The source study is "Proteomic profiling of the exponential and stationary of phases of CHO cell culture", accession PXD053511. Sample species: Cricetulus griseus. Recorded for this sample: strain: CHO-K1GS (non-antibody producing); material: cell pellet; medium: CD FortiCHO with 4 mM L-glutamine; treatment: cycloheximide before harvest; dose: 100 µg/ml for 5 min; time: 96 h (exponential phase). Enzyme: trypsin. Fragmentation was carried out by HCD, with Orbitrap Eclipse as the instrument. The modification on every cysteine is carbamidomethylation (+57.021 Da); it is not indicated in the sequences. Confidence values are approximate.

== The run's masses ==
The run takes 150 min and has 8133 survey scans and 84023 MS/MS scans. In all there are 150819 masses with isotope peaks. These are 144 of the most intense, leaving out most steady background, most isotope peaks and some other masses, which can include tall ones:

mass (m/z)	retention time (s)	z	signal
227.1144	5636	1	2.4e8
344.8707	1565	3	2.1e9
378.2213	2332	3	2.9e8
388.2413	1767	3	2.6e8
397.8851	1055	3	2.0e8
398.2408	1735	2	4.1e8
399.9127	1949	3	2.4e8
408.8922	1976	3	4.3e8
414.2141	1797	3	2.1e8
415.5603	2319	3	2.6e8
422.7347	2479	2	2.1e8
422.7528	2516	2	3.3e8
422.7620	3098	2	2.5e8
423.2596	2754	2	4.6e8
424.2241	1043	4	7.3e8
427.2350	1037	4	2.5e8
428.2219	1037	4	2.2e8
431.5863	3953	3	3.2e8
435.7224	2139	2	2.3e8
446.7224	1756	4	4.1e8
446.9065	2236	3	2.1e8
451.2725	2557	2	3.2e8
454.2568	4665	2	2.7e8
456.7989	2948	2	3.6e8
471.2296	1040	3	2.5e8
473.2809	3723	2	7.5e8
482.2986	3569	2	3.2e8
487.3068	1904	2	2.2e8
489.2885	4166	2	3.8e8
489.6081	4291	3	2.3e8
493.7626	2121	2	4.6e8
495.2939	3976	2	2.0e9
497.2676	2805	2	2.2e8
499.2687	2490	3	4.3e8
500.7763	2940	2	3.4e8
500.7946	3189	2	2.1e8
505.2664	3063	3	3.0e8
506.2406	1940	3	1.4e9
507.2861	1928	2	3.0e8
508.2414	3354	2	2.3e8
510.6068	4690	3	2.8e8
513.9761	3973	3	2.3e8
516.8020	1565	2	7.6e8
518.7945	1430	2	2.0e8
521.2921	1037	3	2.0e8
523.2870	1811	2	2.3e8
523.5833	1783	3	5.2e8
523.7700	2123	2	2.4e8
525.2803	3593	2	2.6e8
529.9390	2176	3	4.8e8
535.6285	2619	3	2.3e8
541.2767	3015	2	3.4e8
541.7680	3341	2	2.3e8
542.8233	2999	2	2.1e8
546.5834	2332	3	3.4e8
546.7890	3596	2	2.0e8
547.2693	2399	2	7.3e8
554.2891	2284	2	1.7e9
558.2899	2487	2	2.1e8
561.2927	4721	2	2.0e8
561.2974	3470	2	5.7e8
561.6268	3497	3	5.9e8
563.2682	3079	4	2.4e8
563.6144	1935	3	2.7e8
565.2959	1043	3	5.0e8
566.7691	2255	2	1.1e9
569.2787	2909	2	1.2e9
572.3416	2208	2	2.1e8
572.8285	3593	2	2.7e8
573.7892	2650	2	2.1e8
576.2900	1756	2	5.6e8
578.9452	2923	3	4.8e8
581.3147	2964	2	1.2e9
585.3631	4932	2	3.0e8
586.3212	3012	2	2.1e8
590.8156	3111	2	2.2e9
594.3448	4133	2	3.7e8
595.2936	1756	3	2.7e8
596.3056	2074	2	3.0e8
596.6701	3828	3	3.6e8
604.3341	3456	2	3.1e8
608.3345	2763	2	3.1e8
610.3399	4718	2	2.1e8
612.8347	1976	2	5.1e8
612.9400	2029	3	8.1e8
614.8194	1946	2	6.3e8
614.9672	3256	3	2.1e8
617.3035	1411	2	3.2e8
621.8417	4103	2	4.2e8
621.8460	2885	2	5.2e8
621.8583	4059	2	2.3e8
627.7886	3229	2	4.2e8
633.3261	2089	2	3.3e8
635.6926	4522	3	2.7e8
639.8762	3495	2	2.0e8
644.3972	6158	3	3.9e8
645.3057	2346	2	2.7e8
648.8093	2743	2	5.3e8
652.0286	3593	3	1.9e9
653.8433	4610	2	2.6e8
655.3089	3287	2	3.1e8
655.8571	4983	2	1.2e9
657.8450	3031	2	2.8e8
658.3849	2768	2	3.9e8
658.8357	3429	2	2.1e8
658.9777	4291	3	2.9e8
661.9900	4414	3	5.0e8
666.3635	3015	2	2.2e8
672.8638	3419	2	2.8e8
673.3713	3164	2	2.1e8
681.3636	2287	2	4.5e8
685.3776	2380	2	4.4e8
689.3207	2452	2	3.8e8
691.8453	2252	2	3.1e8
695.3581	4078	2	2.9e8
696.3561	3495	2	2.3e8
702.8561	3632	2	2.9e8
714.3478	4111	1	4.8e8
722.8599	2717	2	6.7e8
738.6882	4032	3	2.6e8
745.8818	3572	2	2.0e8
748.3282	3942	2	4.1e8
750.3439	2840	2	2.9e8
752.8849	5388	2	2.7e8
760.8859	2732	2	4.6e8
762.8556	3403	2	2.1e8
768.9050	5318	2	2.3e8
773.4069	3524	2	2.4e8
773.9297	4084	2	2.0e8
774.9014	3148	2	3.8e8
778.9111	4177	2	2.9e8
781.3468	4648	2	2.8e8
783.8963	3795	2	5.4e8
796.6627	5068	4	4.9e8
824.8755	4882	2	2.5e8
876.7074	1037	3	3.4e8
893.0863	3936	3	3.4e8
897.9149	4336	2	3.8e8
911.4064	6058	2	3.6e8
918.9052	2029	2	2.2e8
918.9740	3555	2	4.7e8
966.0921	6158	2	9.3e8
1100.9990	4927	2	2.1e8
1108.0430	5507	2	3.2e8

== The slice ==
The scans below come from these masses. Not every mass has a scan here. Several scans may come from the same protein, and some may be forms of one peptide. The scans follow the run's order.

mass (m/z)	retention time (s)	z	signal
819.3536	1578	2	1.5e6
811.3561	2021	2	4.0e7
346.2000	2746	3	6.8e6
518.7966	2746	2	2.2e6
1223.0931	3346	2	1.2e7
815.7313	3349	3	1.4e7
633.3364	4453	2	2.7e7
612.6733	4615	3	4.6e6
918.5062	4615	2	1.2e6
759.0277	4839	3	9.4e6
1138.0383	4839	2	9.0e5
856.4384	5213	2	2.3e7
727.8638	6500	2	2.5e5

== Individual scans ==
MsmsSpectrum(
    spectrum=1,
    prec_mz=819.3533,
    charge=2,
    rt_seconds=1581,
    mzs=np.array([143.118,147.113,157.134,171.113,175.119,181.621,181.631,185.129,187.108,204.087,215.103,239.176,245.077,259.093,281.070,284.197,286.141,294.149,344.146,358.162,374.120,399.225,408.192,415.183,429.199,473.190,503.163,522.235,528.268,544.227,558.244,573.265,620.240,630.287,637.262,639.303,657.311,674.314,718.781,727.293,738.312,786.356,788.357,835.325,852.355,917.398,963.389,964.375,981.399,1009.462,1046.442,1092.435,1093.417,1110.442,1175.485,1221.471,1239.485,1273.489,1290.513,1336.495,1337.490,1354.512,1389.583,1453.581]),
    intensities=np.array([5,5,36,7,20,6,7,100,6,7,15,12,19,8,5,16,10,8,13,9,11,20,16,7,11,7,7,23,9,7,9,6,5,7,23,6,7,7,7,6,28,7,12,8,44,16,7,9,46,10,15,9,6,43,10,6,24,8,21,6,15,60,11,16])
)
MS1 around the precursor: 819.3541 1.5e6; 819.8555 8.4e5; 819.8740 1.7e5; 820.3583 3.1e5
Peak annotations: 147.113 = y1, 294.149 = y2, 408.192 = y3, 522.235 = y4, 637.262 = y5, 738.312 = y6, 852.355 = y7, 981.399 = y8, 1110.442 = y9, 1239.485 = y10, 620.240 = y10^2+, 1354.512 = y11, 1453.581 = y12, 727.293 = y12^2+, 185.129 = b2, 284.197 = b3, 399.225 = b4, 528.268 = b5, 657.311 = b6, 786.356 = b7, 573.265 = y5-64, 674.314 = y6-64, 788.357 = y7-64, 835.325 = y7-17, 917.398 = y8-64, 963.389 = y8-18, 964.375 = y8-17, 1046.442 = y9-64, 1092.435 = y9-18, 1093.417 = y9-17, 1175.485 = y10-64, 1221.471 = y10-18, 1290.513 = y11-64, 1336.495 = y11-18, 1337.490 = y11-17, 1389.583 = y12-64, 718.781 = y12-17^2+, 639.303 = b6-18, 157.134 = a2, 143.118 = int. AV-28, 171.113 = int. AV, 187.108 = int. VD-28, 215.103 = int. VD, 245.077 = int. DE, 259.093 = int. EE, 286.141 = int. AVD, 344.146 = int. VDE, 374.120 = int. DEE, 415.183 = int. AVDE, 473.190 = int. VDEE, 503.163 = int. DEEE
Rank 1: LAVDEEENTDNNM[Oxidation]K
Confidence: 99%
Alternative assignments: nothing close

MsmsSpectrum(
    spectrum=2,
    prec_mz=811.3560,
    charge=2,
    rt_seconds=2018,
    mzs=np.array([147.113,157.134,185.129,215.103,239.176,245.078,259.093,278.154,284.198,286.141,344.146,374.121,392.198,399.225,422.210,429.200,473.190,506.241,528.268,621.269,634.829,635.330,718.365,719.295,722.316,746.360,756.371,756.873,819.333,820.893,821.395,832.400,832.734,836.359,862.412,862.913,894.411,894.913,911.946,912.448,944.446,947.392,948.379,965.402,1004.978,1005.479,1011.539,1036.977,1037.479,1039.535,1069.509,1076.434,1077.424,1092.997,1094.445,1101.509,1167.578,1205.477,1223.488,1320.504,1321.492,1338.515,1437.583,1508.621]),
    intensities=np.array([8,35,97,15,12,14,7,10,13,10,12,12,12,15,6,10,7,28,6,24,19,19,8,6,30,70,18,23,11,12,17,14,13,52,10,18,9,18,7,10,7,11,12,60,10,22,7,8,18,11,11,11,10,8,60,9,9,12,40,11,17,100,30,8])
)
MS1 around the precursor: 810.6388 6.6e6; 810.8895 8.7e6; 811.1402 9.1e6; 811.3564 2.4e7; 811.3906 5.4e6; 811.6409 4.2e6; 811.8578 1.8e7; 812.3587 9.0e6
Compared with scan 1, this peptide measures about 15.99 Da lighter. The peaks in common include that scan's b2, b3, b4, b5 and y1. Shifted by that mass: scan 1's y2 to 278.154, y3 to 392.198, y4 to 506.241, y5 to 621.269, y6 to 722.316.
Peak annotations: 147.113 = y1, 278.154 = y2, 392.198 = y3, 506.241 = y4, 621.269 = y5, 722.316 = y6, 836.359 = y7, 965.402 = y8, 1094.445 = y9, 1223.488 = y10, 1338.515 = y11, 1437.583 = y12, 719.295 = y12^2+, 1508.621 = y13, 185.129 = b2, 284.198 = b3, 399.225 = b4, 528.268 = b5, 819.333 = y7-17, 947.392 = y8-18, 948.379 = y8-17, 1076.434 = y9-18, 1077.424 = y9-17, 1205.477 = y10-18, 1320.504 = y11-18, 1321.492 = y11-17, 157.134 = a2, 215.103 = int. VD, 245.078 = int. DE, 259.093 = int. EE, 286.141 = int. AVD, 344.146 = int. VDE, 374.121 = int. DEE, 473.190 = int. VDEE
Rank 1: LAVDEEENTDNNMK
Confidence: 99%
Alternative assignments: nothing close

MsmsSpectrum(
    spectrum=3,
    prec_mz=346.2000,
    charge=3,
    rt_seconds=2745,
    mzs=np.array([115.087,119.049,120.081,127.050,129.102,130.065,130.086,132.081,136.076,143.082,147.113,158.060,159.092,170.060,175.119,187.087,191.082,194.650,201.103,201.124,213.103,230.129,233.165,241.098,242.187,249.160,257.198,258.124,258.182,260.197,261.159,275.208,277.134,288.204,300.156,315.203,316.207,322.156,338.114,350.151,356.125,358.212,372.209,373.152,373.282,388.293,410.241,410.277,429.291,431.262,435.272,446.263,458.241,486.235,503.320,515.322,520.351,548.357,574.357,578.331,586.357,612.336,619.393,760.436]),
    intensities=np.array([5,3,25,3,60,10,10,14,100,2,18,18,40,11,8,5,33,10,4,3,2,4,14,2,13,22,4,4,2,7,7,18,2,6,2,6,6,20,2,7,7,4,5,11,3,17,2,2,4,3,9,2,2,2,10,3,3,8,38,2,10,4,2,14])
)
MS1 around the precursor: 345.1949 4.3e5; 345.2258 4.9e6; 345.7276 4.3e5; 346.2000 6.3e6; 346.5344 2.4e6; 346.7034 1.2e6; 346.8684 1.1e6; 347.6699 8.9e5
Peak annotations: 147.113 = y1, 275.208 = y2, 388.293 = y3, 194.650 = y3^2+, 503.320 = y4, 574.357 = y5, 760.436 = y6, 129.102 = y1-18, 130.086 = y1-17, 257.198 = y2-18, 258.182 = y2-17, 372.209 = y6-17^2+, 249.160 = a2, 230.129 = int. WA-28, 242.187 = int. LK, 258.124 = int. WA, 300.156 = int. ADL, 322.156 = int. YW-28, 350.151 = int. YW, 373.152 = int. WAD, 486.235 = int. WADL, 136.076 = Imm-Y, 159.092 = Imm-W
Rank 1: LYWADLKK
Confidence: 99%
Alternative assignments: nothing close

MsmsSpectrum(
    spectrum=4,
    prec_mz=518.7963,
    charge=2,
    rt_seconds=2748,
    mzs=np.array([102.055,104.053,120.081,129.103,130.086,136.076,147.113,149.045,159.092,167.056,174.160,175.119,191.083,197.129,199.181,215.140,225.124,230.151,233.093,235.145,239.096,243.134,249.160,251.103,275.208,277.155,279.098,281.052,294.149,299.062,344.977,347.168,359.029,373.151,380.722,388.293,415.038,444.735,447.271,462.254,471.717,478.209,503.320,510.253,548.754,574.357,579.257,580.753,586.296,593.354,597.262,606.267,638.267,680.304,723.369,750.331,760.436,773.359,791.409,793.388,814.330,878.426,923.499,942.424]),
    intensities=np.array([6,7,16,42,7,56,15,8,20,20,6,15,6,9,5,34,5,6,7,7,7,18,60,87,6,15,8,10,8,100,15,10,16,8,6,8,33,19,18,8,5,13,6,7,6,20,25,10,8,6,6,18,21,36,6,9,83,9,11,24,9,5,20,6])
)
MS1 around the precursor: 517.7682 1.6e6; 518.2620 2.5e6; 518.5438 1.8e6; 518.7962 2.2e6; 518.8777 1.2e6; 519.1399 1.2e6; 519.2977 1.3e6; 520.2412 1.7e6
The same neutral mass as scan 3, at another charge and at about the same time. Shared peaks include that scan's y1, y2, y3, y4, y5 and y6.
Peak annotations: 147.113 = y1, 275.208 = y2, 388.293 = y3, 503.320 = y4, 574.357 = y5, 760.436 = y6, 380.722 = y6^2+, 923.499 = y7, 462.254 = y7^2+, 277.155 = b2, 129.103 = y1-18, 130.086 = y1-17, 249.160 = a2, 373.151 = int. WAD, 136.076 = Imm-Y, 159.092 = Imm-W
Rank 1: LYWADLKK
Confidence: 99%
Alternative assignments: nothing close
Likely co-fragmented peptide: ELLTTMGDR (2+), giving 175.119 = y1, 243.134 = b2, 347.168 = y3, 478.209 = y4, 579.257 = y5, 680.304 = y6, 793.388 = y7

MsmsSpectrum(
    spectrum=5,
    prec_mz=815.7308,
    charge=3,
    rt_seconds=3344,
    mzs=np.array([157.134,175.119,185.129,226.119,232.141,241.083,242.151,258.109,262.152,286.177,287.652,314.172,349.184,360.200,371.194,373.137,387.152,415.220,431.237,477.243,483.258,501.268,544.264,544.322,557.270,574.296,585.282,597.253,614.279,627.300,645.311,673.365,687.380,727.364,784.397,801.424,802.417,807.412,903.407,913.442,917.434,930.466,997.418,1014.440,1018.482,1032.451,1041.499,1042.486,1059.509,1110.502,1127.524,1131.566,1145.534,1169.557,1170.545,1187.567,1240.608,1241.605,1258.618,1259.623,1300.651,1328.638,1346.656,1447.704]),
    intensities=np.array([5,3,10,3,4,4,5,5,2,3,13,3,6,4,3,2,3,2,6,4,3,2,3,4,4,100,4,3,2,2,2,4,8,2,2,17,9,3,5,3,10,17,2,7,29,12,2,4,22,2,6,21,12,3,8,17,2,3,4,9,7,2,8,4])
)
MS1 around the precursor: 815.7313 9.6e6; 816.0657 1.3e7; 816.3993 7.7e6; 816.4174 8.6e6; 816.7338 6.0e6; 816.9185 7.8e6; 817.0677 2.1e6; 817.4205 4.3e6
Peak annotations: 175.119 = y1, 262.152 = y2, 349.184 = y3, 477.243 = y4, 574.296 = y5, 287.652 = y5^2+, 687.380 = y6, 801.424 = y7, 930.466 = y8, 1059.509 = y9, 1187.567 = y10, 1300.651 = y11, 185.129 = b2, 314.172 = b3, 415.220 = b4, 544.264 = b5, 645.311 = b6, 903.407 = b9, 1032.451 = b10, 1145.534 = b11, 1258.618 = b12, 557.270 = y5-17, 784.397 = y7-17, 913.442 = y8-17, 1041.499 = y9-18, 1042.486 = y9-17, 1169.557 = y10-18, 1170.545 = y10-17, 585.282 = y10-18^2+, 627.300 = b6-18, 1014.440 = b10-18, 1127.524 = b11-18, 1240.608 = b12-18, 157.134 = a2, 286.177 = a3, 226.119 = int. PQ, 242.151 = int. IQ, 258.109 = int. QE, 371.194 = int. IQE, 373.137 = int. EEN, 387.152 = int. QEE, 1241.605 = b12-18 isotope
Rank 1: LAETETGNSEIIQEENIPQSSR
Confidence: 99%
Alternative assignments: nothing close
Likely co-fragmented peptide: ALTSQLTDEELAQGR (2+), giving 232.141 = y2, 360.200 = y3, 431.237 = y4, 501.268 = b5, 544.322 = y5, 673.365 = y6, 917.434 = y8, 1018.482 = y9, 1131.566 = y10, 1259.623 = y11, 1346.656 = y12, 1447.704 = y13

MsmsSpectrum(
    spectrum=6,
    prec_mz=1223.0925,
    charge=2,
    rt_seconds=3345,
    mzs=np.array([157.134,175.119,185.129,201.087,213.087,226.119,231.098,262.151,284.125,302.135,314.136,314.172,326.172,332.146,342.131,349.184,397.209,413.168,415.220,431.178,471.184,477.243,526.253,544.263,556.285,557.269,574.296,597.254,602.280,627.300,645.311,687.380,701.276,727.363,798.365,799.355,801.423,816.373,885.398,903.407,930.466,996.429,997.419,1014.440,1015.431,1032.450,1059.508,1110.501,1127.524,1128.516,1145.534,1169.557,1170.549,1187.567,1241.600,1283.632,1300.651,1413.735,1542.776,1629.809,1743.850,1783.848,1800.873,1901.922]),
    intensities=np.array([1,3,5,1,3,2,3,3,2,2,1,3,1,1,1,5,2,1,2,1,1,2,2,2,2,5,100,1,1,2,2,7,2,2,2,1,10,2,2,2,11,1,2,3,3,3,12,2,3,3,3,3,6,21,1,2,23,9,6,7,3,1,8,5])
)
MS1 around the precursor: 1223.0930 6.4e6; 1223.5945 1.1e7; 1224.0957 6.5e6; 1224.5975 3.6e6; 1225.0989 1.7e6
The same neutral mass as scan 5, at another charge and at about the same time. Shared peaks include scan 5's y4, y5, y6, y7, y8, y9, y10 and y11.
Peak annotations: 175.119 = y1, 262.151 = y2, 349.184 = y3, 477.243 = y4, 574.296 = y5, 687.380 = y6, 801.423 = y7, 930.466 = y8, 1059.508 = y9, 1187.567 = y10, 1300.651 = y11, 1413.735 = y12, 1542.776 = y13, 1629.809 = y14, 1743.850 = y15, 1800.873 = y16, 1901.922 = y17, 185.129 = b2, 314.172 = b3, 415.220 = b4, 544.263 = b5, 645.311 = b6, 816.373 = b8, 903.407 = b9, 1032.450 = b10, 1145.534 = b11, 556.285 = y5-18, 557.269 = y5-17, 1169.557 = y10-18, 1170.549 = y10-17, 1283.632 = y11-17, 1783.848 = y16-17, 397.209 = b4-18, 526.253 = b5-18, 627.300 = b6-18, 798.365 = b8-18, 799.355 = b8-17, 885.398 = b9-18, 1014.440 = b10-18, 1015.431 = b10-17, 1127.524 = b11-18, 1128.516 = b11-17, 1241.600 = b12-17, 157.134 = a2, 201.087 = int. AE, 213.087 = int. ET-18, 226.119 = int. PQ, 231.098 = int. ET, 284.125 = int. AET-18, 302.135 = int. AET, 314.136 = int. TET-18, 332.146 = int. TET, 431.178 = int. AETE
Rank 1: LAETETGNSEIIQEENIPQSSR
Confidence: 99%
Alternative assignments: nothing close

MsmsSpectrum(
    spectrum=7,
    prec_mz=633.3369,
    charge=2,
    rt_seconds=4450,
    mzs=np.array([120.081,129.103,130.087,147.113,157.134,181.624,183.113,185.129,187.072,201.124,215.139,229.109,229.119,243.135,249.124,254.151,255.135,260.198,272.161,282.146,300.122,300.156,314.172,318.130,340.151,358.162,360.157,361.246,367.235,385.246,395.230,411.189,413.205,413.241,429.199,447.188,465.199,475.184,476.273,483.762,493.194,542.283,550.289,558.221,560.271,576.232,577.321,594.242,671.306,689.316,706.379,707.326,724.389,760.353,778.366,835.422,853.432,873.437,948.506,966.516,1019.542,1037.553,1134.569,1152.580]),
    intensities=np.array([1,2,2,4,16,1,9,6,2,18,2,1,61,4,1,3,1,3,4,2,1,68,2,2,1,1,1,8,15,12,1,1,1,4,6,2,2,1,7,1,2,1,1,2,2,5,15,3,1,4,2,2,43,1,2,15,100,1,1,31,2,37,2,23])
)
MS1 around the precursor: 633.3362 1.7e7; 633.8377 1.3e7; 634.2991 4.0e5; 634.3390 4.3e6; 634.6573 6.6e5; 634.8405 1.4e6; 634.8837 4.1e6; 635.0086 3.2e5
Peak annotations: 147.113 = y1, 260.198 = y2, 361.246 = y3, 476.273 = y4, 577.321 = y5, 724.389 = y6, 853.432 = y7, 966.516 = y8, 483.762 = y8^2+, 1037.553 = y9, 1152.580 = y10, 229.119 = b2, 300.156 = b3, 413.241 = b4, 542.283 = b5, 129.103 = y1-18, 130.087 = y1-17, 706.379 = y6-18, 835.422 = y7-18, 948.506 = y8-18, 1019.542 = y9-18, 1134.569 = y10-18, 282.146 = b3-18, 395.230 = b4-18, 201.124 = a2, 272.161 = a3, 385.246 = a4, 157.134 = int. AI-28, 185.129 = int. AI, 187.072 = int. DA, 215.139 = int. TI, 243.135 = int. IE, 249.124 = int. FT, 300.122 = int. TDT-18, 314.172 = int. AIE, 318.130 = int. TDT, 429.199 = int. DAIE, 465.199 = int. FTDT, 493.194 = int. EFTD, 120.081 = Imm-F
Rank 1: LDAIEFTDTIK
Confidence: 99%
Alternative assignments: nothing close

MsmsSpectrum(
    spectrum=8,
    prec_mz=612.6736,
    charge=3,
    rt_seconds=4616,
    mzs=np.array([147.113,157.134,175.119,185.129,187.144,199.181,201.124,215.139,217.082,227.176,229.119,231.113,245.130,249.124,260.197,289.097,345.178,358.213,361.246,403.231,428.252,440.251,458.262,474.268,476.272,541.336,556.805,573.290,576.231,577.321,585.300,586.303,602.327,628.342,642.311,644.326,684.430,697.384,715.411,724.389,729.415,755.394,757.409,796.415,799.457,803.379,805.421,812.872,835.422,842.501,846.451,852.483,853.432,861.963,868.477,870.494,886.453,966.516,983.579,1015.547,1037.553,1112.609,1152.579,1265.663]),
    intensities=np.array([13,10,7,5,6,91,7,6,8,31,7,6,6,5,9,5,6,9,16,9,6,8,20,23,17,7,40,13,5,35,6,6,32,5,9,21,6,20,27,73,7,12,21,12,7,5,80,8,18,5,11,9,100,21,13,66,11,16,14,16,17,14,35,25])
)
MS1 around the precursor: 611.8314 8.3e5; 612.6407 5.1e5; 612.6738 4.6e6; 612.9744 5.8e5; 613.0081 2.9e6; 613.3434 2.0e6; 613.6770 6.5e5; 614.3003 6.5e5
Relative to scan 7, the neutral mass is about 570.34 Da heavier. The peaks in common include that scan's y3, y4, y5, y6, y7, y8, y9 and y10. Shifted by that mass: scan 7's b2 to 799.457 (b7 here), b3 to 870.494 (b8 here), b4 to 983.579 (b9 here).
Peak annotations: 147.113 = y1, 260.197 = y2, 361.246 = y3, 476.272 = y4, 577.321 = y5, 724.389 = y6, 853.432 = y7, 966.516 = y8, 1037.553 = y9, 1152.579 = y10, 1265.663 = y11, 697.384 = y12^2+, 805.421 = y14^2+, 861.963 = y15^2+, 227.176 = b2, 684.430 = b6, 799.457 = b7, 870.494 = b8, 983.579 = b9, 458.262 = y4-18, 835.422 = y7-18, 796.415 = y14-18^2+, 852.483 = b8-18, 199.181 = a2, 842.501 = a8, 187.144 = int. TI-28, 201.124 = int. LS, 215.139 = int. TI, 217.082 = int. SE, 229.119 = int. LD, 231.113 = int. FT-18, 249.124 = int. FT, 345.178 = int. SEK, 428.252 = int. KLDA
Rank 1: LLSEKLDAIEFTDTIK
Confidence: 99%
Alternative assignments: nothing close
Likely co-fragmented peptide: ALCQITDSTMLQAVER (3+), giving 175.119 = y1, 185.129 = b2, 403.231 = y3, 474.268 = y4, 586.303 = b5, 602.327 = y5, 715.411 = y6, 846.451 = y7

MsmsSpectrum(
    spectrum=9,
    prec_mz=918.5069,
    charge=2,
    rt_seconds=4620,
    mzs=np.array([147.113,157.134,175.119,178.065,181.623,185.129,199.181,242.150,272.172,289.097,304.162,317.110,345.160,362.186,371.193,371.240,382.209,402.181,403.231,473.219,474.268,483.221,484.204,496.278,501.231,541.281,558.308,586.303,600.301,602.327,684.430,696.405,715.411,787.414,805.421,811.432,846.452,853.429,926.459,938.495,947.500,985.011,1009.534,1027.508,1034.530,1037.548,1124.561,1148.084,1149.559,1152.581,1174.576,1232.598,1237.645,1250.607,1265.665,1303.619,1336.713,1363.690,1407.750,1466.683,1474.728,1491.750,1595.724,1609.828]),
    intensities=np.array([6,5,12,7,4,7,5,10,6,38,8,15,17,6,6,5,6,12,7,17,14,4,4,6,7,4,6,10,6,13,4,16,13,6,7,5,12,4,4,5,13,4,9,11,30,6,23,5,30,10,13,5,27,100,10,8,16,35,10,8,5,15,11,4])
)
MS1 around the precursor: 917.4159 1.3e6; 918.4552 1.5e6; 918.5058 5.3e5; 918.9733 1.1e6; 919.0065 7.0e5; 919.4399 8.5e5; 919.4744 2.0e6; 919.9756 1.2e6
The same neutral mass as scan 8, in a different charge state and at about the same time. Recurring here: scan 8's b6, y1, y7, y9, y10, y11 and y14^2+.
Peak annotations: 147.113 = y1, 853.429 = y7, 1037.548 = y9, 1152.581 = y10, 1265.665 = y11, 1609.828 = y14, 805.421 = y14^2+, 684.430 = b6, 199.181 = a2
Rank 1: LLSEKLDAIEFTDTIK
Confidence: 90%
Alternative assignments: nothing close
Likely co-fragmented peptide: ALCQITDSTMLQAVER (2+), giving 175.119 = y1, 185.129 = b2, 304.162 = y2, 345.160 = b3, 403.231 = y3, 473.219 = b4, 474.268 = y4, 586.303 = b5, 602.327 = y5, 715.411 = y6, 846.452 = y7, 947.500 = y8, 1034.530 = y9, 1149.559 = y10, 1250.607 = y11, 1363.690 = y12, 1491.750 = y13

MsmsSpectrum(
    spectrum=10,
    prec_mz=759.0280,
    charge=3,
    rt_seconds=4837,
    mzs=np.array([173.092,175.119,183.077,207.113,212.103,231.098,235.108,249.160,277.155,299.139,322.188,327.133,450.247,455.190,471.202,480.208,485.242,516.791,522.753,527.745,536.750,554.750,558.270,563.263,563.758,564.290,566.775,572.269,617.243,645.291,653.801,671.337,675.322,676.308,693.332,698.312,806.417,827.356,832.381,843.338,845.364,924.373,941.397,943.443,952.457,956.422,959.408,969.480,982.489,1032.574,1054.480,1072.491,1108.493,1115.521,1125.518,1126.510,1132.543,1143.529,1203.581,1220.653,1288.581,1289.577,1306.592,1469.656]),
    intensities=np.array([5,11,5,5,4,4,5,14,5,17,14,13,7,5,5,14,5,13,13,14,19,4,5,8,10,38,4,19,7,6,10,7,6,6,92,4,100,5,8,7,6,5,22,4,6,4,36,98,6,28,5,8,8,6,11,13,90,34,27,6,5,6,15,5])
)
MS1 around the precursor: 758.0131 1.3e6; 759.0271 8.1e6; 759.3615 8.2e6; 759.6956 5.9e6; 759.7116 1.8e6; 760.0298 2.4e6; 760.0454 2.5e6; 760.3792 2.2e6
Peak annotations: 175.119 = y1, 322.188 = y2, 450.247 = y3, 564.290 = y4, 693.332 = y5, 806.417 = y6, 969.480 = y7, 485.242 = y7^2+, 1132.543 = y8, 566.775 = y8^2+, 1203.581 = y9, 845.364 = b8, 959.408 = b9, 480.208 = b9^2+, 1072.491 = b10, 536.750 = b10^2+, 1143.529 = b11, 572.269 = b11^2+, 1306.592 = b12, 653.801 = b12^2+, 1469.656 = b13, 675.322 = y5-18, 676.308 = y5-17, 952.457 = y7-17, 1115.521 = y8-17, 183.077 = b2-18, 327.133 = b4-18, 455.190 = b5-18, 698.312 = b7-18, 827.356 = b8-18, 941.397 = b9-18, 471.202 = b9-18^2+, 1054.480 = b10-18, 527.745 = b10-18^2+, 1125.518 = b11-18, 1126.510 = b11-17, 563.263 = b11-18^2+, 563.758 = b11-17^2+, 1288.581 = b12-18, 1289.577 = b12-17, 645.291 = b12-17^2+, 173.092 = a2, 207.113 = int. AY-28, 235.108 = int. AY, 249.160 = int. YI-28, 277.155 = int. YI
Rank 1: EAGSQKDENLAYYIENQFR
Confidence: 99%
Alternative assignments: nothing close

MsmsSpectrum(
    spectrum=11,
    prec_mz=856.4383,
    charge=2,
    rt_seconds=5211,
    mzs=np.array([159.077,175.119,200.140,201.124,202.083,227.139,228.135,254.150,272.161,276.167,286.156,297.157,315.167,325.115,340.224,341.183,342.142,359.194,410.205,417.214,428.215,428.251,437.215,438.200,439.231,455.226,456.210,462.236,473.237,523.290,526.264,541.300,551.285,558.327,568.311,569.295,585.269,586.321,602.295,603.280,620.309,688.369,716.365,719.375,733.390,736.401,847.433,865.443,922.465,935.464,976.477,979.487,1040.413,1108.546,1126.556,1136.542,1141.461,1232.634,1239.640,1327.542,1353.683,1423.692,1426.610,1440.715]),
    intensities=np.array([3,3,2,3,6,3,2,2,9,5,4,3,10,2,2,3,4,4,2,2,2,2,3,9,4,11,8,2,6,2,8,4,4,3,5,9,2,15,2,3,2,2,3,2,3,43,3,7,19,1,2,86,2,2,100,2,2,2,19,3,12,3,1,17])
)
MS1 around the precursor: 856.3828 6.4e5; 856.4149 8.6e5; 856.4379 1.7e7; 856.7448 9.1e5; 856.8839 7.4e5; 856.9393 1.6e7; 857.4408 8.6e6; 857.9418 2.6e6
Peak annotations: 175.119 = y1, 276.167 = y2, 439.231 = y3, 526.264 = y4, 736.401 = y6, 865.443 = y7, 922.465 = y8, 979.487 = y9, 1126.556 = y10, 1239.640 = y11, 1353.683 = y12, 1440.715 = y13, 159.077 = b2, 272.161 = b3, 359.194 = b4, 473.237 = b5, 586.321 = b6, 733.390 = b7, 847.433 = b9, 976.477 = b10, 719.375 = y6-17, 1108.546 = y10-18, 1423.692 = y13-17, 254.150 = b3-18, 341.183 = b4-18, 455.226 = b5-18, 456.210 = b5-17, 568.311 = b6-18, 569.295 = b6-17, 716.365 = b7-17, 558.327 = a6, 200.140 = int. NL-28, 201.124 = int. IS, 202.083 = int. SN, 228.135 = int. NL, 297.157 = int. ISN-18, 315.167 = int. ISN, 428.251 = int. ISNL, 462.236 = int. SNLF
Rank 1: SAISNLFGGEPLSYTR
Confidence: 99%
Alternative assignments: nothing close

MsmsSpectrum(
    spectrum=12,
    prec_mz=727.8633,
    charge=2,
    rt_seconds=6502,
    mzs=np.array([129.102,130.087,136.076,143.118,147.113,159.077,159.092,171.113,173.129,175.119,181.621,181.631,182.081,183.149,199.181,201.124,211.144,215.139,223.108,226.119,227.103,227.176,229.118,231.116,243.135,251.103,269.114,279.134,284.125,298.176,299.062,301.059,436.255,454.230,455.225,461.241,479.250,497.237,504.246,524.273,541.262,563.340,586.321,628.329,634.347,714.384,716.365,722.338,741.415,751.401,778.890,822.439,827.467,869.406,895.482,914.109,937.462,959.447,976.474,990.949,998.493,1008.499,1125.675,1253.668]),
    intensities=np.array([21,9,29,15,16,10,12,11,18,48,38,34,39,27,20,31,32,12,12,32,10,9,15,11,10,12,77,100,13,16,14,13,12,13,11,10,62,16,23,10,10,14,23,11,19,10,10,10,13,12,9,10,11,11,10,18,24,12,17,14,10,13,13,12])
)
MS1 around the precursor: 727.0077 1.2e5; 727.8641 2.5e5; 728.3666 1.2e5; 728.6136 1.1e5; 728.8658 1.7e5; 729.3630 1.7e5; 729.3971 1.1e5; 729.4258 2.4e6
Against scan 11, the neutral mass is about 257.15 Da lighter. Recurring here: scan 11's b2, b6 and b10. Shifted by that mass: scan 11's y3 to 182.081 (y1 here), y4 to 269.114 (y2 here), y6 to 479.250 (y4 here), y9 to 722.338 (y7 here), y10 to 869.406 (y8 here).
Peak annotations: 182.081 = y1, 269.114 = y2, 479.250 = y4, 722.338 = y7, 869.406 = y8, 159.077 = b2, 586.321 = b6, 976.474 = b10, 251.103 = y2-18, 461.241 = y4-18, 455.225 = b5-18, 716.365 = b7-17, 959.447 = b10-17, 284.125 = int. GEP, 298.176 = int. PLS, 136.076 = Imm-Y
Rank 1: SAISNLFGGEPLSY
Confidence: 90%
Alternative assignments: nothing close

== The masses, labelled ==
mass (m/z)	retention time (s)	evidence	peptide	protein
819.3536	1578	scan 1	LAVDEEENTDNNM[Oxidation]K	TFRC
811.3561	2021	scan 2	LAVDEEENTDNNMK	TFRC
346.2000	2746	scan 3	LYWADLKK	TFRC
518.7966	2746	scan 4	LYWADLKK	TFRC
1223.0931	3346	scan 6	LAETETGNSEIIQEENIPQSSR	TFRC
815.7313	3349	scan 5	LAETETGNSEIIQEENIPQSSR	TFRC
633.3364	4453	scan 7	LDAIEFTDTIK	TFRC
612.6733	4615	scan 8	LLSEKLDAIEFTDTIK	TFRC
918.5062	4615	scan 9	LLSEKLDAIEFTDTIK	TFRC
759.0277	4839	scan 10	EAGSQKDENLAYYIENQFR	TFRC
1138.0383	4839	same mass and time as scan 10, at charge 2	EAGSQKDENLAYYIENQFR	TFRC
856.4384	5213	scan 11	SAISNLFGGEPLSYTR	TFRC
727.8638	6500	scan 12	SAISNLFGGEPLSY	TFRC

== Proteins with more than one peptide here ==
- Scans 1, 2, 3, 4, 5, 6, 7, 8, 9, 10, 11 and 12: 8 peptides of Transferrin receptor protein 1 (TFRC, Q07891). These scans cover residues 7-22, 40-53, 100-145 and 153-171 of its 757 residues.